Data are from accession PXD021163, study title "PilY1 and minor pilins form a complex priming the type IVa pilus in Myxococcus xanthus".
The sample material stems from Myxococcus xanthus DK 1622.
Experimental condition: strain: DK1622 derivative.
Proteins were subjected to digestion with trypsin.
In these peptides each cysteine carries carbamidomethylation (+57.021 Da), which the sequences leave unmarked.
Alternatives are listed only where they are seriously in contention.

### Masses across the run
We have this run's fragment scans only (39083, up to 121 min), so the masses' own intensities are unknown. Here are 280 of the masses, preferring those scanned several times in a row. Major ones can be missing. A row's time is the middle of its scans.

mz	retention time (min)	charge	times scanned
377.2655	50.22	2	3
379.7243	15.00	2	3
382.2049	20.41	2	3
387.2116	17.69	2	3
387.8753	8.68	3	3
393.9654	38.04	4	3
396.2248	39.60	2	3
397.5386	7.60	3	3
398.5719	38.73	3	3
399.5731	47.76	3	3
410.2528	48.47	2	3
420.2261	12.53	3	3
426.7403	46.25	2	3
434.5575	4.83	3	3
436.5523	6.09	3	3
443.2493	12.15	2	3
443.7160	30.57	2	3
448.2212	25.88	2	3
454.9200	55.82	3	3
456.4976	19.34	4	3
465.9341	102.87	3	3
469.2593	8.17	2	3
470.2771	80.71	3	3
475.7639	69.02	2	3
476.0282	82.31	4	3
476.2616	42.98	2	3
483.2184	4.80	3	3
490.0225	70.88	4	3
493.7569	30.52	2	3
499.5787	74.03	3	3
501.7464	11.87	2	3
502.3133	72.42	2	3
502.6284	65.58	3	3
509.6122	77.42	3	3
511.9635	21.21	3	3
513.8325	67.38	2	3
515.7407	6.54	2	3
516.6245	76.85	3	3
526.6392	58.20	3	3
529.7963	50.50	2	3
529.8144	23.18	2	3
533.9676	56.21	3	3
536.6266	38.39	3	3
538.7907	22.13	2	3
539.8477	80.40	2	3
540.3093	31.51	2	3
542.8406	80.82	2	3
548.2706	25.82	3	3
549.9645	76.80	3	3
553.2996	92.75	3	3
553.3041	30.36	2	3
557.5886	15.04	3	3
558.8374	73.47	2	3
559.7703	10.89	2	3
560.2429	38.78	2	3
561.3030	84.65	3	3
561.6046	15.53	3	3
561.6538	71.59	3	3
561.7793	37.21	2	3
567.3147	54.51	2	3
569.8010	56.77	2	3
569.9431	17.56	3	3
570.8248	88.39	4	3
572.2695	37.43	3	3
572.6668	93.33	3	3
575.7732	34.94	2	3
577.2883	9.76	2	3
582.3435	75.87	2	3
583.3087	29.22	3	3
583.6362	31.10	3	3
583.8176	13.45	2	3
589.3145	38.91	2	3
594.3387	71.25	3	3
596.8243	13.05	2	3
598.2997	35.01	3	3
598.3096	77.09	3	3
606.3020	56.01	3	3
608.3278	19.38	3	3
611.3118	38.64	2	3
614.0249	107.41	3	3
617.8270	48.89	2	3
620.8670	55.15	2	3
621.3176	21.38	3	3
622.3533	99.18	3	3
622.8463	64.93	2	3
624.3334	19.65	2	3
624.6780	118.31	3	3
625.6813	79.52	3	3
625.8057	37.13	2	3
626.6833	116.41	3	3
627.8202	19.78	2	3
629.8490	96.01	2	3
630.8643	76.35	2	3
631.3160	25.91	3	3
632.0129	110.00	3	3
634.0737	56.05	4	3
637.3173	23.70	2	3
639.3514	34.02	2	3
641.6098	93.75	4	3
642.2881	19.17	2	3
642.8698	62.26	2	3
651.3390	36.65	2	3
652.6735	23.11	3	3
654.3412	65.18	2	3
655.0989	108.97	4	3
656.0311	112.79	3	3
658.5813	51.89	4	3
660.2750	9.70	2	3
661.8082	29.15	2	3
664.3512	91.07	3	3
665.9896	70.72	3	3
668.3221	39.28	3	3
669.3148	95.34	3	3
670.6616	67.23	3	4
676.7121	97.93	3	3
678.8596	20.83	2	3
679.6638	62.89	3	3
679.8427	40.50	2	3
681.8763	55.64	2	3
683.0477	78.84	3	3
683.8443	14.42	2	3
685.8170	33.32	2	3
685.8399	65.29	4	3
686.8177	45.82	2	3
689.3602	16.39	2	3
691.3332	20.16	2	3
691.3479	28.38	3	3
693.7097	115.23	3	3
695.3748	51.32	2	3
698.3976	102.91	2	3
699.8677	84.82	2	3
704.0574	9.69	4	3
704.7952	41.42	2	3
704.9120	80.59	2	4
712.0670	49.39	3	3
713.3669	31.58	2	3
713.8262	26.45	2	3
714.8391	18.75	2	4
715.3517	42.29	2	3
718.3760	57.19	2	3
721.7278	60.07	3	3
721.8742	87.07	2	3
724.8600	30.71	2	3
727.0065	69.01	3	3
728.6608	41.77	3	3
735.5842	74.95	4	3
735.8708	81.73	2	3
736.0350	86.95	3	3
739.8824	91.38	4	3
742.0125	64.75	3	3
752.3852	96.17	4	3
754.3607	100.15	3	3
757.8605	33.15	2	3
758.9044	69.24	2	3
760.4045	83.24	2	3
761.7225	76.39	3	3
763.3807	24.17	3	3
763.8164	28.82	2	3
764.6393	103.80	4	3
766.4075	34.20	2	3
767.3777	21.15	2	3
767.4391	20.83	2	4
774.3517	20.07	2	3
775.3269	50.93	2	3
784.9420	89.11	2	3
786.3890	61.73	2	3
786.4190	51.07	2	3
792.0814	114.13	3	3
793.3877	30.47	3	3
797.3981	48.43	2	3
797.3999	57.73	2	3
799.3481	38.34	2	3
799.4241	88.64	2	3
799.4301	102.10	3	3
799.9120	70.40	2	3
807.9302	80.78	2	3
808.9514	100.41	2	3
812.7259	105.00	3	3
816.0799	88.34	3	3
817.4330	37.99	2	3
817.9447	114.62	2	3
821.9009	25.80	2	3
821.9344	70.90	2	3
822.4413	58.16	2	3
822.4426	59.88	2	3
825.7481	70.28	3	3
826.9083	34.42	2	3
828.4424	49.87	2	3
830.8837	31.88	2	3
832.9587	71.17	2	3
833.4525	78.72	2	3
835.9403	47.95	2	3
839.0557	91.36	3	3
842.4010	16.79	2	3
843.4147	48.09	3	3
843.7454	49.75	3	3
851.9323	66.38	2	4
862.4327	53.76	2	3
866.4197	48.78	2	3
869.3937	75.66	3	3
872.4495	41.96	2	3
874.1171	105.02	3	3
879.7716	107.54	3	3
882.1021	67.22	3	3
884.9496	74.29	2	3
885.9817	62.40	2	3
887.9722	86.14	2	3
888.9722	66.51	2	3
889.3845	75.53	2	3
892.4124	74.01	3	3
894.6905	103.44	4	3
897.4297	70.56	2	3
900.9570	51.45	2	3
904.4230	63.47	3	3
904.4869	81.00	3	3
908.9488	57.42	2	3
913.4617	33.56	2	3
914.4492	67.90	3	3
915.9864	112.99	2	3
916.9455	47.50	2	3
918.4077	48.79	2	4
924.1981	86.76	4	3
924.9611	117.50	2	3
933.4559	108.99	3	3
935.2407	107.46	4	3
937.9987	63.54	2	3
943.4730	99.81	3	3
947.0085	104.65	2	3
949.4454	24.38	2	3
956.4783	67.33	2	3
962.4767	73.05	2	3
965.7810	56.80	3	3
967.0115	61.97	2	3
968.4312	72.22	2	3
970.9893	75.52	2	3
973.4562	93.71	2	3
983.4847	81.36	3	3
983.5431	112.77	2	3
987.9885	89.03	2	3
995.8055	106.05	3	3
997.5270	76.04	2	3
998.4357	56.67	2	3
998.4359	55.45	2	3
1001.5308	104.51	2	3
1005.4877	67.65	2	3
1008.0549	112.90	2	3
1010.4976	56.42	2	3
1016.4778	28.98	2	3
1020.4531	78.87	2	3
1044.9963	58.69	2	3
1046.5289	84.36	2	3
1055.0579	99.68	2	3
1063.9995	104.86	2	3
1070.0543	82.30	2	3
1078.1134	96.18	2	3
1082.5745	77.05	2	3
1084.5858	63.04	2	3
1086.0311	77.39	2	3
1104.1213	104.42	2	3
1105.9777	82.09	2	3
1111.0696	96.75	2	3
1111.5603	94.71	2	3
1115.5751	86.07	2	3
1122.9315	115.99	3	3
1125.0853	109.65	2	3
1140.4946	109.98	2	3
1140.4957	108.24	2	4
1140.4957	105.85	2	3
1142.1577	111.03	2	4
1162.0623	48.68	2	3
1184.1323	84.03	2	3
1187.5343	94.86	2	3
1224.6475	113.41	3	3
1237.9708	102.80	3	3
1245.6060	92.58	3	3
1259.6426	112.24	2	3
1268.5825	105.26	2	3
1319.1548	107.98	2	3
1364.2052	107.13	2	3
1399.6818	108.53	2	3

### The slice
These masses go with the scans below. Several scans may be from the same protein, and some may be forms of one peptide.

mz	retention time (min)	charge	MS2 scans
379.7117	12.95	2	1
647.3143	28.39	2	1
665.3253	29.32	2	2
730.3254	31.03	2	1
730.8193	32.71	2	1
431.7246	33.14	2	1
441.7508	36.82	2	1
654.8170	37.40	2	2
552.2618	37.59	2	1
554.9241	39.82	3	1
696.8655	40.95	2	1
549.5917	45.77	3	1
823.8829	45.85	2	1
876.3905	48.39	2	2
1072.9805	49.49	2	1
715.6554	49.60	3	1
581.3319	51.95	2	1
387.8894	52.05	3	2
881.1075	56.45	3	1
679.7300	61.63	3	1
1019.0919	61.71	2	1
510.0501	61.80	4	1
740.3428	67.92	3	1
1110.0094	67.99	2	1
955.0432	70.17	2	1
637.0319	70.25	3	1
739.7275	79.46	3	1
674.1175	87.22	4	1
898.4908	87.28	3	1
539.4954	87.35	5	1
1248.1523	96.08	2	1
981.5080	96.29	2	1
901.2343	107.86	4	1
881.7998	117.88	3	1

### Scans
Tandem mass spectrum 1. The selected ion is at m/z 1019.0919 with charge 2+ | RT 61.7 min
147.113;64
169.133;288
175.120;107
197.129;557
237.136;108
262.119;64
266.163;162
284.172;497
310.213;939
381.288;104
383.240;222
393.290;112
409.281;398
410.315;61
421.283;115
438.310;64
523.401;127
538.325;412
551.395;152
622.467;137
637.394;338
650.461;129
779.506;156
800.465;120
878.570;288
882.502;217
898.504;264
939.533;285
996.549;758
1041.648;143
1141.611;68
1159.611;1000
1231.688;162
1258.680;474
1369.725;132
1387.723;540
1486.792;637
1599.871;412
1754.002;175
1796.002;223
Marked peaks: 1159.611 y11 | 310.213 int. LPV | 996.549 y10 | 1486.792 y14 | 197.129 int. PV | 1387.723 y13 | 284.172 y2 | 1258.680 y12 | 1599.871 y15 | 538.325 int. PVIVE | 409.281 int. PVIV | 637.394 int. PVIVEV | 169.133 int. PV-CO | 878.570 b8 | 939.533 y9 | 898.504 y17²⁺ | 1796.002 y17 | 383.240 y3 | 882.502 y8 | 1754.002 b17 | 266.163 y2-H2O | 779.506 b7 | 551.395 b5 | 1041.648 b9 | 622.467 a6 | 1369.725 y13-H2O | 650.461 b6 | 523.401 a5 | 421.283 b4-NH3 | 237.136 int. VH | 1141.611 y11-H2O | 438.310 b4 | 147.113 y1 | 410.315 a4
ID: KLPVIVEVYGGPTTTVVHK
Confidence in the match: 99%
Other contenders: none found

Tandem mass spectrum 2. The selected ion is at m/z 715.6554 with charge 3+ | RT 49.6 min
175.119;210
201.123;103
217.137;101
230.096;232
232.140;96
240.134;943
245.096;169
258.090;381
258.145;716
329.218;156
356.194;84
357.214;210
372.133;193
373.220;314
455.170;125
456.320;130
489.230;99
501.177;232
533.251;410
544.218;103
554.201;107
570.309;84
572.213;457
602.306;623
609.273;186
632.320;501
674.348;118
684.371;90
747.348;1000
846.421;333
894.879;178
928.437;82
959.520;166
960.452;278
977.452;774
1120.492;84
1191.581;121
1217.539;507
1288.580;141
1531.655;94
Marked peaks: 747.348 y6 | 240.134 b3-H2O | 258.145 b3 | 1217.539 y10 | 632.320 y5 | 572.213 int. PCGGEA | 533.251 y4 | 258.090 int. PC | 846.421 y7 | 373.220 y3 | 960.452 y8 | 230.096 int. PC-CO | 501.177 int. PCGGE | 175.119 y1 | 357.214 b4 | 372.133 int. PCN | 609.273 y10²⁺ | 894.879 y16²⁺ | 329.218 a4 | 1288.580 y11 | 201.123 int. SI | 1531.655 y14 | 1120.492 y9 | 356.194 y3-NH3
ID: GSIVPCGGEAPCNVDVCPTR
Confidence in the match: 99%
Other contenders: none found

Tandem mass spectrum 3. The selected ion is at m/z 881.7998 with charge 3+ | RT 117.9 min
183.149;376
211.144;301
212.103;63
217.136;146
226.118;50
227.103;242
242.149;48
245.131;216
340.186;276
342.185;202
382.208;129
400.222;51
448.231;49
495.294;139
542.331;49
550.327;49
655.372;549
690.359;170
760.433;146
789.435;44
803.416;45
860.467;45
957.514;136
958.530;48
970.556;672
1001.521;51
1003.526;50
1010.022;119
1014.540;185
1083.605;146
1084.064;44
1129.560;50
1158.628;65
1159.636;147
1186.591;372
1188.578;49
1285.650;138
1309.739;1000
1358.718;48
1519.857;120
Marked peaks: 1186.591 y12 | 1014.540 y10 | 690.359 y6 | 495.294 b5-H2O | 1285.650 y13 | 957.514 y9 | 382.208 b4-H2O | 400.222 b4 | 1129.560 y11 | 226.118 int. GPA | 448.231 y4 | 1358.718 b14 | 860.467 y8 | 789.435 y7
ID: GIQTIVIGFGAETAVGDGPAVLEAMAR
Confidence in the match: 90%
Other contenders: none found

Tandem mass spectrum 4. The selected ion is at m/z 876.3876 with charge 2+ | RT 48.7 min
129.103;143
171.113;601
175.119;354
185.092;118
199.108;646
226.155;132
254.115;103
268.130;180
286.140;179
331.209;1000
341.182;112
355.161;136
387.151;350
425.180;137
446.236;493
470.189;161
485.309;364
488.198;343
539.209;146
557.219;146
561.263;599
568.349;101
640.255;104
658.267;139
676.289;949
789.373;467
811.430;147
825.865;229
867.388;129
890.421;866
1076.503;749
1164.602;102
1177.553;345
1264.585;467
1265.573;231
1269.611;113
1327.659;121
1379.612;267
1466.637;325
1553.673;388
Marked peaks: 331.209 y3 | 890.421 y8 | 199.108 b2 | 171.113 a2 | 561.263 y5 | 446.236 y4 | 1264.585 y11 | 789.373 y7 | 1553.673 y14 | 175.119 y1 | 387.151 int. PSSD | 1177.553 y10 | 488.198 b5 | 1466.637 y13 | 1379.612 y12 | 825.865 y15²⁺ | 268.130 b3-H2O | 286.140 b3 | 470.189 b5-H2O | 557.219 b6-H2O | 658.267 b7-H2O | 355.161 b4-H2O | 867.388 p-H2O²⁺ | 185.092 int. PS
ID: TPSSDSTWTLN(+0.98)DDGVR
Confidence in the match: 99%
Other contenders: none found

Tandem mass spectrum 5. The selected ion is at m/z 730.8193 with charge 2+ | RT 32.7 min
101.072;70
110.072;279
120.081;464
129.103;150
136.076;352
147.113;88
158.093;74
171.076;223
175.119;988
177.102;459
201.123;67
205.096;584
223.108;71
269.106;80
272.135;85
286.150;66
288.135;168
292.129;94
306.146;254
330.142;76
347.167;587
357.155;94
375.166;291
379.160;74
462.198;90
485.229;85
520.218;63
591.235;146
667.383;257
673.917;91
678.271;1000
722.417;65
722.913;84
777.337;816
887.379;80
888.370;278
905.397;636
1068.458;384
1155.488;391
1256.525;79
Marked peaks: 678.271 y6 | 175.119 y1 | 777.337 y7 | 905.397 y8 | 347.167 y3 | 205.096 b2 | 120.081 F immonium | 177.102 a2 | 1155.488 y10 | 1068.458 y9 | 136.076 Y immonium | 375.166 b4-H2O | 888.370 y8-NH3 | 306.146 b3 | 288.135 b3-H2O | 591.235 y5 | 292.129 int. YQ | 462.198 y4 | 272.135 y2-H2O | 887.379 y8-H2O | 1256.525 y11 | 330.142 y3-NH3 | 158.093 y1-NH3 | 379.160 int. SYQ | 101.072 Q immonium
ID: GFTSYQVSEDGN(+0.98)R
Confidence in the match: 95%
Other contenders: none found

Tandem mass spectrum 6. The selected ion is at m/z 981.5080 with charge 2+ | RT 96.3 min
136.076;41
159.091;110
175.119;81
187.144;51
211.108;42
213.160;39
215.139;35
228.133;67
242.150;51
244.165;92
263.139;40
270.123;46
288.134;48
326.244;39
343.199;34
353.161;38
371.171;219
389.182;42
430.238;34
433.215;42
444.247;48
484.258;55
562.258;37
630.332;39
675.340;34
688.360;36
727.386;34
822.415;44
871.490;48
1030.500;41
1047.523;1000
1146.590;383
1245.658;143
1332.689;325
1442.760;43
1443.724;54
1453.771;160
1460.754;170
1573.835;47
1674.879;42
Marked peaks: 1047.523 y9 | 1146.590 y10 | 1332.689 y12 | 371.171 b3-H2O | 1460.754 y13 | 1245.658 y11 | 159.091 W immonium | 175.119 y1 | 484.258 b4-H2O | 1443.724 y13-NH3 | 242.150 int. LQ | 187.144 int. TL-CO | 444.247 int. TTLQ | 288.134 b2 | 1573.835 y14 | 270.123 b2-H2O | 822.415 y7 | 433.215 y4 | 1674.879 y15 | 389.182 b3 | 1030.500 y9-NH3 | 630.332 b5 | 562.258 y5 | 215.139 int. TL | 675.340 y6 | 343.199 int. TLQ
ID: WTTLQSVVPQFLENSGR
Confidence in the match: 99%
Other contenders: none found

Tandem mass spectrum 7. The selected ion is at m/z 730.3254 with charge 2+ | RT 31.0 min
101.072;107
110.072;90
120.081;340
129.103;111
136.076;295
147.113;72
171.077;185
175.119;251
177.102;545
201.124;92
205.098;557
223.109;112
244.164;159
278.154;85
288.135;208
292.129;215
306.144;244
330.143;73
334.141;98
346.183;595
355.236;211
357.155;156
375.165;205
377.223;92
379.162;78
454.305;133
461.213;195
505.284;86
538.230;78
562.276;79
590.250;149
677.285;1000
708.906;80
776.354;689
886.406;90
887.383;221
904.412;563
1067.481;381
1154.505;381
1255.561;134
Against scan 5, the neutral mass is about 0.99 Da lighter. Shared peaks include that scan's b2, b3 and y1. Shifted by that mass: that scan's y3 to 346.183, y4 to 461.213, y5 to 590.250, y6 to 677.285, y7 to 776.354.
Marked peaks: 677.285 y6 | 776.354 y7 | 346.183 y3 | 904.412 y8 | 205.098 b2 | 177.102 a2 | 1154.505 y10 | 1067.481 y9 | 120.081 F immonium | 136.076 Y immonium | 175.119 y1 | 306.144 b3 | 887.383 y8-NH3 | 292.129 int. YQ | 288.135 b3-H2O | 375.165 b4-H2O | 461.213 y4 | 590.250 y5 | 1255.561 y11 | 101.072 Q immonium | 886.406 y8-H2O | 278.154 a3 | 538.230 b5-H2O | 379.162 int. SYQ | 330.143 y6-H2O²⁺
ID: GFTSYQVSEDGNR
Confidence in the match: 99%
Other contenders: none found

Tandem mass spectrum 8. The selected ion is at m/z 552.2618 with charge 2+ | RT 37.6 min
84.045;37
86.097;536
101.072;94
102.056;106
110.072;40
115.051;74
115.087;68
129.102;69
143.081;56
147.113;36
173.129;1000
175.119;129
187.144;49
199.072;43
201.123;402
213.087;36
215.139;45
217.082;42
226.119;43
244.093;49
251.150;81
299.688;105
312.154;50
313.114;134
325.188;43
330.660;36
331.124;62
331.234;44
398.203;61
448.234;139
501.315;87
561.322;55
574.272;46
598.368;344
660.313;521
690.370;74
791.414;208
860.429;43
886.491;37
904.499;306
Marked peaks: 86.097 L/I immonium | 660.313 y5 | 448.234 y3 | 313.114 b4-H2O | 175.119 y1 | 102.056 E immonium | 115.051 b2 | 331.124 b4 | 244.093 b3 | 860.429 y7 | 84.045 E-H2O immonium | 330.660 y5²⁺
ID: GGESIPDLCR
Confidence in the match: 99%
Other contenders: none found
Probable co-eluting peptide: TVLTETELAK (2+), giving 147.113 y1 | 201.123 b2 | 331.234 y3 | 561.322 y5 | 690.370 y6 | 791.414 y7 | 904.499 y8

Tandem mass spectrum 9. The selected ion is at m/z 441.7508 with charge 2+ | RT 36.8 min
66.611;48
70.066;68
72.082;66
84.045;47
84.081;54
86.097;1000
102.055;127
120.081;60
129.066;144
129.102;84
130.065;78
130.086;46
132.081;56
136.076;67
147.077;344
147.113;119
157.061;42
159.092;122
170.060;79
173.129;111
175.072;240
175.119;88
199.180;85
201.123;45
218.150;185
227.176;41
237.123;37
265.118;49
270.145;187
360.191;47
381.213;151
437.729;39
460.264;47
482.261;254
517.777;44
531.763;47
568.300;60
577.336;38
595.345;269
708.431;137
Marked peaks: 86.097 L/I immonium | 147.077 a2 | 595.345 y5 | 482.261 y4 | 175.072 b2 | 270.145 b3-H2O | 218.150 y2 | 381.213 y3 | 708.431 y6 | 147.113 y1 | 199.180 int. LL-CO | 129.102 y1-H2O | 136.076 Y immonium | 84.081 K-NH3 immonium | 265.118 int. TY | 130.086 y1-NH3 | 201.123 y2-NH3 | 157.061 b2-H2O | 227.176 int. LL | 577.336 y5-H2O | 237.123 int. TY-CO
ID: SSLLTYAK
Confidence in the match: 99%
Other contenders: none found

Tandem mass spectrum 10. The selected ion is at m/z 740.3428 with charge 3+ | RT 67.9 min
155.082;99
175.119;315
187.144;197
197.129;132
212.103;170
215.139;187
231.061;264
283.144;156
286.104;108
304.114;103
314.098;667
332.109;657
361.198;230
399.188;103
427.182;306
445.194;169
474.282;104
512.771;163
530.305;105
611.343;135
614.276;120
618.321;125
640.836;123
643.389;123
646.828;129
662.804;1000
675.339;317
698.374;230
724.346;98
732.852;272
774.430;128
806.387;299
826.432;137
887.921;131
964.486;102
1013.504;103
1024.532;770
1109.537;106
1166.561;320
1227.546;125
Marked peaks: 1024.532 y8 | 314.098 b3-H2O | 332.109 b3 | 675.339 y12²⁺ | 175.119 y1 | 427.182 b4-H2O | 806.387 y14²⁺ | 732.852 y13²⁺ | 231.061 b2 | 361.198 y2 | 698.374 y5 | 187.144 int. TL-CO | 215.139 int. TL | 212.103 int. PN | 445.194 b4 | 512.771 y8²⁺ | 826.432 y6 | 611.343 y4 | 197.129 int. TL-H2O | 887.921 y15²⁺ | 646.828 y11²⁺ | 618.321 y10²⁺ | 474.282 y3 | 304.114 a3 | 155.082 int. GP | 724.346 y13-NH3²⁺
ID: DDTLYFN(+0.98)GGPNPTQSHLWR
Confidence in the match: 99%
Other contenders: none found

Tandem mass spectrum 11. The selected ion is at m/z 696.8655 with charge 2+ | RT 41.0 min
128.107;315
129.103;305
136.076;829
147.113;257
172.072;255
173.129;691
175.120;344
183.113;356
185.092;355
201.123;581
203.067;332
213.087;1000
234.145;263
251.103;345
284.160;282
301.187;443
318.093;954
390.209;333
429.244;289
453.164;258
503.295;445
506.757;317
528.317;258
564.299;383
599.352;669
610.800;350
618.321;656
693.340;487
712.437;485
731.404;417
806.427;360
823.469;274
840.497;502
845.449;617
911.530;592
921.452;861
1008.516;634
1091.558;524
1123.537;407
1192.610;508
Marked peaks: 921.452 y9 | 173.129 a2 | 201.123 b2 | 1091.558 y11 | 1192.610 y12 | 693.340 y7 | 564.299 y6 | 806.427 y8 | 183.113 b2-H2O | 129.103 y1-H2O | 284.160 b3-H2O | 234.145 y2 | 147.113 y1
ID: VTTGLDIESGSVSK
Confidence in the match: 99%
Other contenders: none found
Probable co-eluting peptide: SDDYAQIAVQGPK (2+), giving 203.067 b2 | 301.187 y3 | 318.093 b3 | 429.244 y4 | 528.317 y5 | 599.352 y6 | 712.437 y7 | 840.497 y8 | 911.530 y9

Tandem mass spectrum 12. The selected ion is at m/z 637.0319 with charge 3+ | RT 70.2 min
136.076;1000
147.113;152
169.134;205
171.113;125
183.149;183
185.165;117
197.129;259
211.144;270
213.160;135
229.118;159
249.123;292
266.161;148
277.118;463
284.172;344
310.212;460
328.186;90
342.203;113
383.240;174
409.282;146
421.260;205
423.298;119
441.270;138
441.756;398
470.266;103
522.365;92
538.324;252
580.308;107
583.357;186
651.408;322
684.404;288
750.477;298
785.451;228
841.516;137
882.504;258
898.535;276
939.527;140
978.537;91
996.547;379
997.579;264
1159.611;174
Compared with scan 1, the neutral mass is about 128.10 Da lighter. The peaks in common include scan 1's y1, y2, y3, y8, y9, y10 and y11. Shifted by that mass: scan 1's b4 to 310.212 (b3 here), b5 to 423.298 (b4 here), b6 to 522.365 (b5 here), b7 to 651.408 (b6 here), b8 to 750.477 (b7 here).
Marked peaks: 136.076 Y immonium | 310.212 b3 | 441.756 y8²⁺ | 996.547 y10 | 284.172 y2 | 651.408 b6 | 750.477 b7 | 684.404 y6 | 211.144 b2 | 197.129 int. PV | 882.504 y8 | 538.324 int. PVIVE | 785.451 y7 | 169.134 int. PV-CO | 583.357 y5 | 183.149 a2 | 1159.611 y11 | 383.240 y3 | 229.118 int. VE | 147.113 y1 | 266.161 y2-H2O | 409.282 int. PVIV | 939.527 y9 | 441.270 int. VIVE | 213.160 int. VI | 423.298 b4 | 185.165 int. VI-CO | 342.203 int. IVE | 580.308 y11²⁺ | 470.266 y9²⁺ | 522.365 b5 | 978.537 y10-H2O | 328.186 int. VEV
ID: LPVIVEVYGGPTTTVVHK
Confidence in the match: 99%
Other contenders: none found

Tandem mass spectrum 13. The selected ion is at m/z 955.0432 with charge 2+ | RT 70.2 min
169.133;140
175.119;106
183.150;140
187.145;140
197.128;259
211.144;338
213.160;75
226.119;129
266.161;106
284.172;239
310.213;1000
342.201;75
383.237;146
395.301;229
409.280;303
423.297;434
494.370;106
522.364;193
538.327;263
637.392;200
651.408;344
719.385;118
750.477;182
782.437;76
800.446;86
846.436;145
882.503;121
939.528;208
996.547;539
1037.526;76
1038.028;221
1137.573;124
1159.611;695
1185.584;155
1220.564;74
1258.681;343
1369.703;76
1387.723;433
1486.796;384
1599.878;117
Same neutral mass as scan 12, at another charge and at about the same time. Shared peaks include that scan's b6, b7, y2, y3, y8, y9, y10 and y11.
Marked peaks: 310.213 b3 | 1159.611 y11 | 996.547 y10 | 423.297 b4 | 1387.723 y13 | 1486.796 y14 | 651.408 b6 | 1258.681 y12 | 211.144 b2 | 409.280 int. PVIV | 538.327 int. PVIVE | 197.128 int. PV | 284.172 y2 | 395.301 a4 | 939.528 y9 | 637.392 int. PVIVEV | 522.364 b5 | 750.477 b7 | 383.237 y3 | 183.150 a2 | 169.133 int. PV-CO | 882.503 y8 | 1599.878 y15 | 266.161 y2-H2O | 494.370 a5 | 800.446 y15²⁺ | 1369.703 y13-H2O | 342.201 int. IVE | 213.160 int. VI
ID: LPVIVEVYGGPTTTVVHK
Confidence in the match: 99%
Other contenders: none found

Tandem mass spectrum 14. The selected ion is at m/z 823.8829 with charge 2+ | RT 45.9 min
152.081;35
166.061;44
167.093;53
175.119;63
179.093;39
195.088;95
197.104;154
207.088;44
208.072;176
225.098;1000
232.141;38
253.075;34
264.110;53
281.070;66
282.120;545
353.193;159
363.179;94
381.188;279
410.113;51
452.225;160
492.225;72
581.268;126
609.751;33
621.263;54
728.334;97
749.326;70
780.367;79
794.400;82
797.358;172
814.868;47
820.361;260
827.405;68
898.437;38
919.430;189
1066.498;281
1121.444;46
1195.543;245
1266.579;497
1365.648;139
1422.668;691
Marked peaks: 225.098 b2 | 1422.668 y13 | 282.120 b3 | 1266.579 y11 | 1066.498 y9 | 381.188 b4 | 820.361 y7 | 1195.543 y10 | 919.430 y8 | 452.225 b5 | 353.193 a4 | 197.104 a2 | 1365.648 y12 | 581.268 b6 | 728.334 b7 | 195.088 int. HG | 363.179 y3 | 780.367 y14²⁺ | 492.225 y4 | 749.326 y6 | 827.405 b8 | 175.119 y1 | 621.263 y5 | 264.110 b3-H2O | 167.093 int. HG-CO | 207.088 b2-H2O | 232.141 y2 | 898.437 b9
ID: SHGVAEFVAQEEMGR
Confidence in the match: 99%
Other contenders: none found

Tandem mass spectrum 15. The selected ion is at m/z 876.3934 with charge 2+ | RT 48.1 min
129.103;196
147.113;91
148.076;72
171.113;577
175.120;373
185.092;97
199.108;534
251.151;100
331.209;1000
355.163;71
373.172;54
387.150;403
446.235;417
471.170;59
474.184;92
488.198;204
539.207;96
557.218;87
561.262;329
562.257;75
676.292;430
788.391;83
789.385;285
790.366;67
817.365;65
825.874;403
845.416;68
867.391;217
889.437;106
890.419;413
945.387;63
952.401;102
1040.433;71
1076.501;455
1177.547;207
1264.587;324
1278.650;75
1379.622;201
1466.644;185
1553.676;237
The same precursor as scan 4. Recurring here: scan 4's y7, y8, y10, y11, y12, y13, y14 and y15²⁺.
Marked peaks: 331.209 y3 | 171.113 a2 | 199.108 b2 | 1076.501 b10 | 676.292 y6 | 446.235 y4 | 890.419 y8 | 825.874 y15²⁺ | 387.150 int. PSSD | 175.120 y1 | 561.262 y5 | 1264.587 y11 | 789.385 y7 | 1553.676 y14 | 867.391 p-H2O²⁺ | 1177.547 y10 | 488.198 b5 | 1379.622 y12 | 1466.644 y13 | 185.092 int. PS | 474.184 int. PSSDS | 557.218 b6-H2O | 355.163 b4-H2O | 817.365 y15-NH3²⁺ | 945.387 b9-H2O | 373.172 b4
ID: TPSSDSTWTLN(+0.98)DDGVR
Confidence in the match: 99%
Other contenders: none found

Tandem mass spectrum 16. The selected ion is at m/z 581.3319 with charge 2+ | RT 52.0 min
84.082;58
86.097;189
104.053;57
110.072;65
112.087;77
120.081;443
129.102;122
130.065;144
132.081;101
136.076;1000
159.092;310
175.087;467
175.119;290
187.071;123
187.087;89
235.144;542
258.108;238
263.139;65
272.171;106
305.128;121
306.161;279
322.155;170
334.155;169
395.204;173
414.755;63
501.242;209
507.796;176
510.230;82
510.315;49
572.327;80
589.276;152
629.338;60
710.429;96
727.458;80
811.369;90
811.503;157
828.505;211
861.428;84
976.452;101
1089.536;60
Marked peaks: 120.081 F immonium | 159.092 W immonium | 175.119 y1 | 306.161 a2 | 828.505 y7 | 86.097 L/I immonium | 507.796 y8²⁺ | 334.155 b2 | 272.171 y2 | 710.429 y6-NH3 | 727.458 y6 | 572.327 p-H2O²⁺ | 112.087 R-NH3 immonium | 414.755 y7²⁺ | 510.315 y4-NH3
ID: FWTSLVRPR
Confidence in the match: 99%
Other contenders: none found

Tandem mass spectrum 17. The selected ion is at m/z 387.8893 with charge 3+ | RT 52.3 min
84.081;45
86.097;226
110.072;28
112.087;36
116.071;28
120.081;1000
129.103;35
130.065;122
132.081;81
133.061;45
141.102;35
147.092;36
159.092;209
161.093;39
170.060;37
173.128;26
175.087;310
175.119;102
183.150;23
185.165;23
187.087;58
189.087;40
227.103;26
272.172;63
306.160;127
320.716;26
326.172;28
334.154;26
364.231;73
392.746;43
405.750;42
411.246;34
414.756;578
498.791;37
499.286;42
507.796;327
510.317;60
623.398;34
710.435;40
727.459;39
The same neutral mass as scan 16, at another charge and at about the same time. The peaks in common include that scan's b2, y1, y2, y6, y7²⁺ and y8²⁺.
Marked peaks: 120.081 F immonium | 414.756 y7²⁺ | 507.796 y8²⁺ | 86.097 L/I immonium | 159.092 W immonium | 306.160 a2 | 175.119 y1 | 364.231 y6²⁺ | 272.172 y2 | 510.317 y4-NH3 | 499.286 y8-NH3²⁺ | 405.750 y7-H2O²⁺ | 189.087 int. TS | 710.435 y6-NH3 | 161.093 int. TS-CO | 727.459 y6 | 498.791 y8-H2O²⁺ | 112.087 R-NH3 immonium | 623.398 y5-NH3 | 411.246 y3-NH3 | 320.716 y5²⁺ | 334.154 b2
ID: FWTSLVRPR
Confidence in the match: 99%
Other contenders: none found

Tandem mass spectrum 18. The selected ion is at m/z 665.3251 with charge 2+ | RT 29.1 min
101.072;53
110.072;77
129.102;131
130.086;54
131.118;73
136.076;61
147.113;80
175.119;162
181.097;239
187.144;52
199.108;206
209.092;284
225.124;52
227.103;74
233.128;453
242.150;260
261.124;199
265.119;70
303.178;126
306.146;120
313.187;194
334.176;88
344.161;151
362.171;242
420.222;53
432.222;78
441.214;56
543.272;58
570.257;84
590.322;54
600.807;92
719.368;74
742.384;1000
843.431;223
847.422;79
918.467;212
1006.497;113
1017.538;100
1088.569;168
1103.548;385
Marked peaks: 742.384 y6 | 233.128 int. PY-CO | 1103.548 y9 | 209.092 b2-H2O | 362.171 int. PYT | 843.431 y7 | 199.108 a2 | 261.124 int. PY | 175.119 y1 | 344.161 int. PYT-H2O | 303.178 y2 | 306.146 b3-H2O | 1006.497 y8 | 600.807 y10²⁺ | 570.257 b5-H2O | 432.222 y3 | 227.103 b2 | 265.119 int. YT | 136.076 Y immonium | 543.272 y9-H2O²⁺ | 101.072 Q immonium
ID: EPPYTPNVEQR
Confidence in the match: 99%
Other contenders: none found
Probable co-eluting peptide: LQAVAQEAVASSR (2+), giving 242.150 b2 | 313.187 b3 | 420.222 y4 | 590.322 y6 | 719.368 y7 | 918.467 y9 | 1017.538 y10 | 1088.569 y11

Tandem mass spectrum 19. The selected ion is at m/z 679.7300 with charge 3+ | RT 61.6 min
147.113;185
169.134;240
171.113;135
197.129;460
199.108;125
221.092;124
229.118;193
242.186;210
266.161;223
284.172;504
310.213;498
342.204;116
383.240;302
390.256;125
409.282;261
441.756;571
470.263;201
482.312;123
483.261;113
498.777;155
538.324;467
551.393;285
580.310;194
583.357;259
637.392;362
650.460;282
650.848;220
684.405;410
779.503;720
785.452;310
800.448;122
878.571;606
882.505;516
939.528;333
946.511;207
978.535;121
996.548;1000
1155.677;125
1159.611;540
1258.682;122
Same neutral mass as scan 1, in a different charge state and at about the same time. Recurring here: scan 1's y1, y2, y3, y8, y9, y10, y11 and y12.
Marked peaks: 996.548 y10 | 779.503 b7 | 878.571 b8 | 441.756 y8²⁺ | 1159.611 y11 | 882.505 y8 | 284.172 y2 | 310.213 int. LPV | 538.324 int. PVIVE | 197.129 int. PV | 684.405 y6 | 637.392 int. PVIVEV | 939.528 y9 | 785.452 y7 | 383.240 y3 | 551.393 b5 | 650.460 b6 | 409.282 int. PVIV | 583.357 y5 | 169.134 int. PV-CO | 266.161 y2-H2O | 242.186 b2 | 470.263 y9²⁺ | 580.310 y11²⁺ | 229.118 int. VE | 147.113 y1 | 498.777 y10²⁺ | 171.113 int. PT-CO | 1155.677 b11 | 390.256 b7²⁺ | 199.108 int. PT | 221.092 int. YG | 482.312 y4 | 1258.682 y12 | 800.448 y15²⁺ | 978.535 y10-H2O | 342.204 int. IVE
ID: KLPVIVEVYGGPTTTVVHK
Confidence in the match: 99%
Other contenders: none found

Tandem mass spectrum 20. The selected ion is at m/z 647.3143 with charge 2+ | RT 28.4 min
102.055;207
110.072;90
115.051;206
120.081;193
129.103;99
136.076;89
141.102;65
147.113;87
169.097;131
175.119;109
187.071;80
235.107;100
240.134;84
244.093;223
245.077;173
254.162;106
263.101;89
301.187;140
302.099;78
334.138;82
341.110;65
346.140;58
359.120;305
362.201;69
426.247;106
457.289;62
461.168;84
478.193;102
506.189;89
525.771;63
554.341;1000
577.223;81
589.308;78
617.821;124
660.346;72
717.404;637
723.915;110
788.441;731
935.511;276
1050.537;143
Marked peaks: 554.341 y5 | 788.441 y7 | 717.404 y6 | 359.120 b4 | 935.511 y8 | 244.093 b3 | 102.055 E immonium | 115.051 b2 | 120.081 F immonium | 245.077 int. ED | 1050.537 y9 | 301.187 y3 | 254.162 int. PR | 478.193 a5 | 235.107 int. AY | 129.103 y1-H2O | 136.076 Y immonium | 506.189 b5 | 263.101 int. DF | 147.113 y1 | 334.138 int. DFA | 577.223 b6 | 187.071 int. GE | 302.099 int. GED | 341.110 b4-H2O | 525.771 y9²⁺ | 457.289 y4
ID: GGEDFAYPRPGK
Confidence in the match: 99%
Other contenders: none found

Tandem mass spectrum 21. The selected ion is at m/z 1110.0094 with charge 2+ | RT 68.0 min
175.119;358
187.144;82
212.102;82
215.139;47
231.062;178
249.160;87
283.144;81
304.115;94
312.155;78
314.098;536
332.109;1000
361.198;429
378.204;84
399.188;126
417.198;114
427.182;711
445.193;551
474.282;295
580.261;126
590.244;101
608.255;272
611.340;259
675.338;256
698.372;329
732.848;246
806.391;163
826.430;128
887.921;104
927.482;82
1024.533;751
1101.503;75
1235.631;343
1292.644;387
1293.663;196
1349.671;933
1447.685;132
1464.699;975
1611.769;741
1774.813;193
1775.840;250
The same neutral mass as scan 10, at another charge and at about the same time. The peaks in common include that scan's y4, y5, y6, y8, y12²⁺, y13²⁺, y14²⁺ and y15²⁺.
Marked peaks: 332.109 b3 | 1464.699 y13 | 1349.671 y12 | 1024.533 y8 | 1611.769 y14 | 427.182 b4-H2O | 445.193 b4 | 314.098 b3-H2O | 361.198 y2 | 1292.644 y11 | 175.119 y1 | 1235.631 y10 | 698.372 y5 | 474.282 y3 | 608.255 b5 | 611.340 y4 | 675.338 y12²⁺ | 732.848 y13²⁺ | 1774.813 y15 | 231.062 b2 | 806.391 y14²⁺ | 1447.685 y13-NH3 | 826.430 y6 | 580.261 a5 | 417.198 a4 | 887.921 y15²⁺ | 590.244 b5-H2O | 304.115 a3 | 378.204 int. TLY | 212.102 int. PN | 187.144 int. TL-CO | 927.482 y7 | 1101.503 p-NH3²⁺ | 215.139 int. TL
ID: DDTLYFN(+0.98)GGPNPTQSHLWR
Confidence in the match: 99%
Other contenders: none found

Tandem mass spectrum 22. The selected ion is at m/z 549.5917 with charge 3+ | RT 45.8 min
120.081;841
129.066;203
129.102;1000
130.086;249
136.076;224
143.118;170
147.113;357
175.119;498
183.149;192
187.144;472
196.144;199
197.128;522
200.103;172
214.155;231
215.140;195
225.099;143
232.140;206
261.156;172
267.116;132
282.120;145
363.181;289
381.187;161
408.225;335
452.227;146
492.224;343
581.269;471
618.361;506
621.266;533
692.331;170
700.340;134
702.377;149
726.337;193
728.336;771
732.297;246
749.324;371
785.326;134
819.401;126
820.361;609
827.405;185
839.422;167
Same neutral mass as scan 14, at another charge and at about the same time. The peaks in common include that scan's b8, y1, y2, y3, y4, y5, y6 and y7.
Marked peaks: 120.081 F immonium | 728.336 b7 | 820.361 y7 | 621.266 y5 | 175.119 y1 | 581.269 b6 | 749.324 y6 | 492.224 y4 | 363.181 y3 | 732.297 y6-NH3 | 232.140 y2 | 827.405 b8 | 200.103 int. AQ | 381.187 b4 | 452.227 b5 | 282.120 b3 | 225.099 b2 | 700.340 a7
ID: SHGVAEFVAQEEMGR
Confidence in the match: 99%
Other contenders: none found

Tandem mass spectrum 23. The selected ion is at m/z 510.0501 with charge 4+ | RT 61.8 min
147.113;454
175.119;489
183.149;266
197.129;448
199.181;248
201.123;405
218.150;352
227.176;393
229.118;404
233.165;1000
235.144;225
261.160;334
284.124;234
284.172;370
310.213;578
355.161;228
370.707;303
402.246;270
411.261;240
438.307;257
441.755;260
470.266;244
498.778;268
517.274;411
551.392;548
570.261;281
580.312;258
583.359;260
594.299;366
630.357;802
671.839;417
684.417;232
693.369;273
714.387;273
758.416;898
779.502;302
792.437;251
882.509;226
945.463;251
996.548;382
Same neutral mass as scan 1, in a different charge state and at about the same time. Shared peaks include scan 1's b4, b5, b7, y1, y2, y8 and y10.
Marked peaks: 310.213 int. LPV | 551.392 b5 | 147.113 y1 | 996.548 y10 | 284.172 y2 | 779.502 b7 | 498.778 y10²⁺ | 441.755 y8²⁺ | 583.359 y5 | 580.312 y11²⁺ | 438.307 b4 | 470.266 y9²⁺ | 882.509 y8
ID: KLPVIVEVYGGPTTTVVHK
Confidence in the match: 99%
Other contenders: none found
Probable co-eluting peptide: FLQLDLNR (2+), giving 175.119 y1 | 261.160 b2 | 402.246 y3 | 517.274 y4 | 630.357 y5 | 758.416 y6

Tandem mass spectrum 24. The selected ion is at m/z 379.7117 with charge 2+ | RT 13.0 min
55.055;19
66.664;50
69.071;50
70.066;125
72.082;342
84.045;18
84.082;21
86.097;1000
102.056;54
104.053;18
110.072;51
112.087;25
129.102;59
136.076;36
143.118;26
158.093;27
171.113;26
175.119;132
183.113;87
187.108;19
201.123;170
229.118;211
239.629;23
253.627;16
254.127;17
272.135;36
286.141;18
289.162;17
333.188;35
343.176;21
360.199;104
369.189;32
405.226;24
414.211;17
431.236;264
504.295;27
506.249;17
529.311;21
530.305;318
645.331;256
Marked peaks: 86.097 L/I immonium | 72.082 V immonium | 530.305 y5 | 431.236 y4 | 645.331 y6 | 229.118 b2 | 201.123 a2 | 175.119 y1 | 360.199 y3 | 272.135 y2-NH3 | 158.093 y1-NH3 | 143.118 int. VA-CO | 171.113 int. VA | 112.087 R-NH3 immonium | 343.176 y3-NH3 | 286.141 int. DVA | 414.211 y4-NH3 | 289.162 y2
ID: IDVAANR
Confidence in the match: 99%
Other contenders: none found

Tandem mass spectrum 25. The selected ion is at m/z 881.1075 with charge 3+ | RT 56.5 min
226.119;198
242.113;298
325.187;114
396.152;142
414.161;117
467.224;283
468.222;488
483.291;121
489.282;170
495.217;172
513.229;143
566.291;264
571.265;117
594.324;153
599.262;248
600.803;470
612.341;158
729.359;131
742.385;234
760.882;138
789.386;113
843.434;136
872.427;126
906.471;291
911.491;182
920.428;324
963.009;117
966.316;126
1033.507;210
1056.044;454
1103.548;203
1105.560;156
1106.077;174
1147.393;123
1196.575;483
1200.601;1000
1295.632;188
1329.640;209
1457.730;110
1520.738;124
Against scan 18, the neutral mass is about 1311.67 Da heavier. Shared peaks include that scan's y6, y7, y9 and y10²⁺.
Marked peaks: 1200.601 y10 | 600.803 y10²⁺ | 1056.044 y19²⁺ | 906.471 y16²⁺ | 742.385 y6 | 1329.640 y11 | 1103.548 y9 | 1295.632 b14-NH3 | 1105.560 b22²⁺ | 513.229 b6-H2O | 760.882 b16-H2O²⁺ | 843.434 y7 | 1520.738 b16-H2O | 483.291 int. PSVAK | 963.009 y17²⁺ | 414.161 b5-H2O | 1457.730 y12
ID: GDGTTVGELPSVAKEPPYTPNVEQR
Confidence in the match: 90%
Other contenders: none found

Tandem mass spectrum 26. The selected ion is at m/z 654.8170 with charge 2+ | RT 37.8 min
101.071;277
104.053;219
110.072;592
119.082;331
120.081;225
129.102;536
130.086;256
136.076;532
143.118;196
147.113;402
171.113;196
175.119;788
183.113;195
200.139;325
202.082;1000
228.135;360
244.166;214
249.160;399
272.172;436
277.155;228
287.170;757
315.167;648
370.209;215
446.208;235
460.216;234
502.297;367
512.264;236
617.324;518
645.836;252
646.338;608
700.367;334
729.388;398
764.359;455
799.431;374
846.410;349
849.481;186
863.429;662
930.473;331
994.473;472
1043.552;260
Marked peaks: 202.082 b3 | 287.170 a4 | 863.429 y8 | 315.167 b4 | 129.102 y1-H2O | 617.324 y6 | 994.473 y9 | 764.359 y7 | 147.113 y1 | 799.431 y8-CH4SO | 502.297 y5 | 228.135 int. GGL | 846.410 y8-NH3 | 930.473 y9-CH4SO | 101.071 Q immonium | 1043.552 y10-CH4SO | 130.086 y1-NH3 | 446.208 b5 | 104.053 M immonium
ID: SGGLMVM(+15.99)N(+0.98)GQGLK
Confidence in the match: 99%
Other contenders: none found

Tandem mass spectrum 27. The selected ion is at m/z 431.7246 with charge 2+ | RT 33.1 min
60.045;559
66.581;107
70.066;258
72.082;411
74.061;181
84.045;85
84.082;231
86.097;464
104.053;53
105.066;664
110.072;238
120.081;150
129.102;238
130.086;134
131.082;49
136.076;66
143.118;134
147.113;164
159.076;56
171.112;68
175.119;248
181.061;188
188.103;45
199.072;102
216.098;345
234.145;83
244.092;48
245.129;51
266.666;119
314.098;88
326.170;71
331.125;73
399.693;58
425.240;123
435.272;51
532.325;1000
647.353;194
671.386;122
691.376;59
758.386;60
Marked peaks: 532.325 y4 | 60.045 a1 | 86.097 L/I immonium | 216.098 b2 | 70.066 P immonium | 175.119 y1 | 647.353 y5 | 120.081 F immonium | 266.666 y4²⁺ | 199.072 b2-NH3 | 314.098 b3-NH3 | 84.045 Q-NH3 immonium | 331.125 b3 | 758.386 y6-NH3 | 435.272 y3 | 245.129 int. PF | 244.092 int. QD | 188.103 a2
ID: SQDPFLR
Confidence in the match: 98%
Other contenders: none found

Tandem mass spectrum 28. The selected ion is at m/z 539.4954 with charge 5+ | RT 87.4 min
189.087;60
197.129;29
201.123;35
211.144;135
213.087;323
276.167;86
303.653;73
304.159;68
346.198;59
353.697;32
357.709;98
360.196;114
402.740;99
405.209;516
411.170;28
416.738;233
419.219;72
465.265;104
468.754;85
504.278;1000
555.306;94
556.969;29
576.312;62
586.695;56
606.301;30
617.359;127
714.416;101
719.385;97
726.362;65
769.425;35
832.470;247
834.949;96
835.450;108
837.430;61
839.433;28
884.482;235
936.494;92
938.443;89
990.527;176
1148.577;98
Marked peaks: 504.278 y4 | 405.209 y3 | 213.087 int. PD | 832.470 b8 | 884.482 b17²⁺ | 416.738 b8²⁺ | 990.527 b19²⁺ | 211.144 int. LP | 617.359 y5 | 360.196 b7²⁺ | 835.450 b16²⁺ 13C | 465.265 b9²⁺ | 714.416 y6 | 357.709 y6²⁺ | 719.385 b7 | 834.949 b16²⁺ | 303.653 b6²⁺ | 304.159 y2 | 576.312 int. PHDLL | 201.123 int. LS | 769.425 b15²⁺ | 606.301 b6 | 197.129 int. VP | 556.969 b16³⁺
ID: AGKPHDLLPLSGLTHMVPDPLVTER
Confidence in the match: 99%
Other contenders: none found

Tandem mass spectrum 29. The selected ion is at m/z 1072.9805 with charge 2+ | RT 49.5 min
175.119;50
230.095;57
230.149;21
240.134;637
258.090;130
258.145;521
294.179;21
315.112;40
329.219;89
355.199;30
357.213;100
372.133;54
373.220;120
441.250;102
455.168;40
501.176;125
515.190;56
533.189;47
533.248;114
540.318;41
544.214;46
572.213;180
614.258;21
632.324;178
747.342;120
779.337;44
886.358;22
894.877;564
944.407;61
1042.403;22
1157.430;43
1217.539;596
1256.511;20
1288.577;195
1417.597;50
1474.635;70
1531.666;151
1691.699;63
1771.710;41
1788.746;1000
Same neutral mass as scan 2, in a different charge state and at about the same time. Recurring here: that scan's y3, y4, y5, y6, y10, y11, y14 and y16²⁺.
Marked peaks: 1788.746 y16 | 240.134 b3-H2O | 1217.539 y10 | 894.877 y16²⁺ | 258.145 b3 | 1288.577 y11 | 572.213 int. PCGGEA | 632.324 y5 | 1531.666 y14 | 258.090 int. PC | 501.176 int. PCGGE | 747.342 y6 | 373.220 y3 | 533.248 y4 | 357.213 b4 | 329.219 a4 | 1474.635 y13 | 1691.699 y15 | 944.407 y17²⁺ | 230.095 int. PC-CO | 372.133 int. PCN | 175.119 y1 | 1771.710 y16-NH3 | 315.112 int. PCG | 886.358 y16-NH3²⁺ | 230.149 a3
ID: GSIVPCGGEAPCNVDVCPTR
Confidence in the match: 99%
Other contenders: none found

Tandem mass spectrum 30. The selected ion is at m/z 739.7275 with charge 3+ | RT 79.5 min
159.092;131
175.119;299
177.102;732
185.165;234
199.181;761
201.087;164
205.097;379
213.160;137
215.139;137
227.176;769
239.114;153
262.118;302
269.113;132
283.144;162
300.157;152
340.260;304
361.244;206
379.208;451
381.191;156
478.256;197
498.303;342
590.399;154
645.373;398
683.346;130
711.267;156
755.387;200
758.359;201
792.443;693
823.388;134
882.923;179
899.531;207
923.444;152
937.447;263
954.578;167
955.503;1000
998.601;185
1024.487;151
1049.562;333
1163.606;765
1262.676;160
Marked peaks: 955.503 y7 | 227.176 b2 | 1163.606 b11 | 199.181 a2 | 792.443 y6 | 645.373 y5 | 498.303 y4 | 1049.562 b10 | 340.260 b3 | 361.244 y3 | 478.256 y7²⁺ | 882.923 y15²⁺ | 1262.676 b12 | 590.399 b5 | 239.114 int. HT | 215.139 int. TL
ID: LLLIHGTADDNVYFFHTLK
Confidence in the match: 99%
Other contenders: none found

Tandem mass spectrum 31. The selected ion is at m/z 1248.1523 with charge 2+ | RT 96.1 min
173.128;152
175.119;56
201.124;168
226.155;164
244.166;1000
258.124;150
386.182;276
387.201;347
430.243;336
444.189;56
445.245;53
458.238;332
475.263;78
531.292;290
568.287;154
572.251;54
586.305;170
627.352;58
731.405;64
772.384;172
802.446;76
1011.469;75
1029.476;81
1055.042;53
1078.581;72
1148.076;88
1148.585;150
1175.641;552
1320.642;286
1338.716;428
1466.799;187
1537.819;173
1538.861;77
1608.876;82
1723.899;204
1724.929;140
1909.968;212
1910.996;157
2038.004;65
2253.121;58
Marked peaks: 244.166 y2 | 1175.641 y10 | 1338.716 y11 | 387.201 b3 | 430.243 y3 | 458.238 b4 | 531.292 y4 | 1320.642 b11 | 386.182 int. WAQ | 1909.968 y16 | 1723.899 y15 | 1466.799 y12 | 1537.819 y13 | 772.384 b6 | 586.305 b5 | 201.124 b2 | 226.155 y2-H2O | 568.287 b5-H2O | 173.128 a2 | 258.124 int. WA | 1148.585 y19²⁺ 13C | 1148.076 y19²⁺ | 1608.876 y14 | 1029.476 b9 | 802.446 y7 | 1011.469 b9-H2O | 1078.581 y9 | 2038.004 y17 | 731.405 y6 | 444.189 int. WDAA | 1055.042 y18²⁺ | 445.245 int. PYLA
ID: TVWAQWDAAKYPYLATVTWPK
Confidence in the match: 90%
Other contenders: none found

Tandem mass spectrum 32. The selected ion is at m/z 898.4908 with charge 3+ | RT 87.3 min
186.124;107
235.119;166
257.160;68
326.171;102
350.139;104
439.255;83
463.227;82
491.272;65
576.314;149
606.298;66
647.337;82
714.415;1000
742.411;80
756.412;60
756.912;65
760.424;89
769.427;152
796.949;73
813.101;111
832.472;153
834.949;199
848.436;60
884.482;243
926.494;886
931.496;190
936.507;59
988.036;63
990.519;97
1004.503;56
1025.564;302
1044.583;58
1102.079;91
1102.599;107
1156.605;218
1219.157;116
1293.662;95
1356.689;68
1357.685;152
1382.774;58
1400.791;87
Same neutral mass as scan 28, at another charge and at about the same time. Recurring here: that scan's b6, b8, b15²⁺, b16²⁺, b17²⁺, b19²⁺ and y6.
Marked peaks: 714.415 y6 | 926.494 y8 | 1025.564 y9 | 884.482 b17²⁺ | 1156.605 y10 | 834.949 b16²⁺ | 931.496 y17²⁺ | 235.119 int. PH | 832.472 b8 | 769.427 b15²⁺ | 576.314 int. PHDLL | 1219.157 y22²⁺ | 813.101 y22³⁺ | 186.124 int. GK | 326.171 int. DPL | 990.519 b19²⁺ | 1293.662 y11 | 760.424 b15-H2O²⁺ | 1400.791 b14 | 439.255 int. DLLP | 463.227 int. PHDL | 647.337 y11²⁺ | 257.160 b3 | 606.298 b6 | 491.272 b5 | 988.036 y18²⁺ | 1382.774 b14-H2O | 1044.583 y19²⁺
ID: AGKPHDLLPLSGLTHMVPDPLVTER
Confidence in the match: 90%
Other contenders: none found

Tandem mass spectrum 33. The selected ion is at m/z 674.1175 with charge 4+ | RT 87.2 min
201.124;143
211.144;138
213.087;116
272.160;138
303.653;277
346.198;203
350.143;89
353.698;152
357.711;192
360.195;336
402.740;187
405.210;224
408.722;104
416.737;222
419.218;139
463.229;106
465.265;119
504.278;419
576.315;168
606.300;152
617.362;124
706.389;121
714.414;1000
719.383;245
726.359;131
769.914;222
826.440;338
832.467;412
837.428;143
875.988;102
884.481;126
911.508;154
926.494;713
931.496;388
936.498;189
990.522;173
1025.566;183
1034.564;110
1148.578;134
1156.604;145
Same neutral mass as scan 28, in a different charge state and at about the same time. Shared peaks include scan 28's b9²⁺, b17²⁺, b19²⁺, y3, y4, y5, y6 and y6²⁺.
Marked peaks: 714.414 y6 | 926.494 y8 | 504.278 y4 | 832.467 b8 | 931.496 y17²⁺ | 360.195 b7²⁺ | 303.653 b6²⁺ | 719.383 b7 | 405.210 y3 | 416.737 b8²⁺ | 357.711 y6²⁺ | 1025.566 y9 | 990.522 b19²⁺ | 576.315 int. PHDLL | 911.508 b9-H2O | 606.300 b6 | 1156.604 y10 | 201.124 int. LS | 211.144 int. LP | 272.160 int. GLT | 884.481 b17²⁺ | 617.362 y5 | 465.265 b9²⁺ | 213.087 int. PD | 463.229 int. PHDL | 350.143 int. PHD
ID: AGKPHDLLPLSGLTHMVPDPLVTER
Confidence in the match: 99%
Other contenders: none found

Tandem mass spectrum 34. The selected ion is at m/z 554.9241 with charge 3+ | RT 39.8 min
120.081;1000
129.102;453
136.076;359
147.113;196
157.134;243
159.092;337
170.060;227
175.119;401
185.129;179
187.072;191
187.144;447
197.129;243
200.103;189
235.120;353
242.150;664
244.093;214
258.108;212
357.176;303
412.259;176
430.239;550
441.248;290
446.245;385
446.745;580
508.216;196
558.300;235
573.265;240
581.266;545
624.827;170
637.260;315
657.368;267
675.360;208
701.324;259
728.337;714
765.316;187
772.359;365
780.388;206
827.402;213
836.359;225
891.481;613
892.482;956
Compared with scan 22, this peptide measures about 16.00 Da heavier. The peaks in common include that scan's b6, b7, b8 and y1. Moved by the same mass: scan 22's y4 to 508.216, y5 to 637.260, y6 to 765.316, y7 to 836.359.
Marked peaks: 120.081 F immonium | 728.337 b7 | 581.266 b6 | 175.119 y1 | 772.359 y7-CH4SO | 637.260 y5 | 357.176 int. GVAE | 701.324 y6-CH4SO | 573.265 y5-CH4SO | 836.359 y7 | 827.402 b8 | 508.216 y4 | 765.316 y6
ID: SHGVAEFVAQEEM(+15.99)GR
Confidence in the match: 99%
Other contenders: none found
Probable co-eluting peptide: GALATGEGLPHVQPGTR (3+), giving 242.150 b3 | 430.239 y4 | 558.300 y5 | 657.368 y6 | 891.481 y8

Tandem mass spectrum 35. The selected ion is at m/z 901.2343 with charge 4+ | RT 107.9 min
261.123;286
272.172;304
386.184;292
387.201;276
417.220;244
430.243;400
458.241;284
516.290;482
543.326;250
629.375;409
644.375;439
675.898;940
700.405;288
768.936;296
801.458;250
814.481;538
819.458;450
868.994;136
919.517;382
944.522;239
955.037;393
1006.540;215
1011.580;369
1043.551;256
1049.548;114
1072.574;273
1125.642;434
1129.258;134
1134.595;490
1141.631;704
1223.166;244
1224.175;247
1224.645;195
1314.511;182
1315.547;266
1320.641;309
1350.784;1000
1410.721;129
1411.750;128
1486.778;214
Relative to scan 31, this peptide measures about 1106.62 Da heavier. Shared peaks include scan 31's b3, b4 and b11. Shifted by that mass: that scan's y2 to 1350.784 (y13 here).
Marked peaks: 1350.784 y13 | 675.898 y13²⁺ | 1141.631 y21²⁺ | 1134.595 y30³⁺ | 516.290 y4 | 819.458 y15²⁺ | 1125.642 y11 | 629.375 y5 | 430.243 a4 | 955.037 y18²⁺ | 919.517 y17²⁺ | 1011.580 y9 | 1320.641 b11 | 768.936 y14²⁺ | 386.184 int. WAQ | 700.405 y6 | 261.123 int. YP | 458.241 b4 | 387.201 b3 | 1072.574 y29³⁺ | 801.458 y7 | 417.220 y3 | 1223.166 y22²⁺ | 868.994 y16²⁺
ID: TVWAQWDAAKYPYLATVTWPKGGPLTALVQNR
Confidence in the match: 99%
Other contenders: none found

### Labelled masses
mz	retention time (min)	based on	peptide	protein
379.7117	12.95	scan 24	IDVAANR	Peptidase, S9B (Dipeptidyl peptidase IV) subfamily (Q1CZK0)
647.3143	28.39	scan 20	GGEDFAYPRPGK	Peptidase, S9B (Dipeptidyl peptidase IV) subfamily (Q1CZK0)
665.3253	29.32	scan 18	EPPYTPNVEQR	Peptidase, S9B (Dipeptidyl peptidase IV) subfamily (Q1CZK0)
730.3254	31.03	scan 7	GFTSYQVSEDGNR	Peptidase, S9B (Dipeptidyl peptidase IV) subfamily (Q1CZK0)
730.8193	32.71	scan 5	GFTSYQVSEDGN(+0.98)R	Peptidase, S9B (Dipeptidyl peptidase IV) subfamily (Q1CZK0)
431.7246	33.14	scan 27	SQDPFLR	Peptidase, S9B (Dipeptidyl peptidase IV) subfamily (Q1CZK0)
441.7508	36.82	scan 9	SSLLTYAK	Peptidase, S9B (Dipeptidyl peptidase IV) subfamily (Q1CZK0)
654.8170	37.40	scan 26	SGGLMVM(+15.99)N(+0.98)GQGLK	Peptidase, S9B (Dipeptidyl peptidase IV) subfamily (Q1CZK0)
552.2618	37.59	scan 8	GGESIPDLCR	cglB
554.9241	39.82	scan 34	SHGVAEFVAQEEM(+15.99)GR	Peptidase, S9B (Dipeptidyl peptidase IV) subfamily (Q1CZK0)
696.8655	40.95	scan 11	VTTGLDIESGSVSK	Peptidase, S9B (Dipeptidyl peptidase IV) subfamily (Q1CZK0)
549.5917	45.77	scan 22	SHGVAEFVAQEEMGR	Peptidase, S9B (Dipeptidyl peptidase IV) subfamily (Q1CZK0)
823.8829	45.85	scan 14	SHGVAEFVAQEEMGR	Peptidase, S9B (Dipeptidyl peptidase IV) subfamily (Q1CZK0)
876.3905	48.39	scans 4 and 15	TPSSDSTWTLN(+0.98)DDGVR	cglB
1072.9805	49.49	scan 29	GSIVPCGGEAPCNVDVCPTR	cglB
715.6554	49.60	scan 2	GSIVPCGGEAPCNVDVCPTR	cglB
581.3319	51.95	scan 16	FWTSLVRPR	Peptidase, S9B (Dipeptidyl peptidase IV) subfamily (Q1CZK0)
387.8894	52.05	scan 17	FWTSLVRPR	Peptidase, S9B (Dipeptidyl peptidase IV) subfamily (Q1CZK0)
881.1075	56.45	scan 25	GDGTTVGELPSVAKEPPYTPNVEQR	Peptidase, S9B (Dipeptidyl peptidase IV) subfamily (Q1CZK0)
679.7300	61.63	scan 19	KLPVIVEVYGGPTTTVVHK	Peptidase, S9B (Dipeptidyl peptidase IV) subfamily (Q1CZK0)
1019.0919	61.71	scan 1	KLPVIVEVYGGPTTTVVHK	Peptidase, S9B (Dipeptidyl peptidase IV) subfamily (Q1CZK0)
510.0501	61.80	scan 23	KLPVIVEVYGGPTTTVVHK	Peptidase, S9B (Dipeptidyl peptidase IV) subfamily (Q1CZK0)
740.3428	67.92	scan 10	DDTLYFN(+0.98)GGPNPTQSHLWR	Peptidase, S9B (Dipeptidyl peptidase IV) subfamily (Q1CZK0)
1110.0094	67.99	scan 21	DDTLYFN(+0.98)GGPNPTQSHLWR	Peptidase, S9B (Dipeptidyl peptidase IV) subfamily (Q1CZK0)
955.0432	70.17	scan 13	LPVIVEVYGGPTTTVVHK	Peptidase, S9B (Dipeptidyl peptidase IV) subfamily (Q1CZK0)
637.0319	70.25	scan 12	LPVIVEVYGGPTTTVVHK	Peptidase, S9B (Dipeptidyl peptidase IV) subfamily (Q1CZK0)
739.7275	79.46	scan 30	LLLIHGTADDNVYFFHTLK	Peptidase, S9B (Dipeptidyl peptidase IV) subfamily (Q1CZK0)
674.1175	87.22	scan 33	AGKPHDLLPLSGLTHMVPDPLVTER	Peptidase, S9B (Dipeptidyl peptidase IV) subfamily (Q1CZK0)
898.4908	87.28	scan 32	AGKPHDLLPLSGLTHMVPDPLVTER	Peptidase, S9B (Dipeptidyl peptidase IV) subfamily (Q1CZK0)
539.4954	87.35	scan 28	AGKPHDLLPLSGLTHMVPDPLVTER	Peptidase, S9B (Dipeptidyl peptidase IV) subfamily (Q1CZK0)
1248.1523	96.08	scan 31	TVWAQWDAAKYPYLATVTWPK	Peptidase, S9B (Dipeptidyl peptidase IV) subfamily (Q1CZK0)
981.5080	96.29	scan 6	WTTLQSVVPQFLENSGR	cglB
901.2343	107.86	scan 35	TVWAQWDAAKYPYLATVTWPKGGPLTALVQNR	Peptidase, S9B (Dipeptidyl peptidase IV) subfamily (Q1CZK0)
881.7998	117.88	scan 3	GIQTIVIGFGAETAVGDGPAVLEAMAR	cglB

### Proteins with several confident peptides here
- Scans 1, 5, 7, 9, 10, 11, 12, 13, 14, 16, 17, 18, 19, 20, 21, 22, 23, 24, 25, 26, 27, 28, 30, 31, 32, 33, 34 and 35: 18 peptides of Peptidase, S9B (Dipeptidyl peptidase IV) subfamily (MXAN_6038, Q1CZK0). These scans cover residues 32-38, 121-133, 184-190, 203-217, 254-265, 282-313, 400-418, 428-454, 464-488, 495-503, 510-528, 656-663, 671-689 and 697-721 of its 734 residues.
- Scans 2, 3, 4, 6, 8, 15 and 29: 5 peptides of Adventurous gliding motility protein CglB (cglB, Q1D7V5). These scans cover residues 77-113, 127-136, 265-291 and 373-388 of its 416 residues.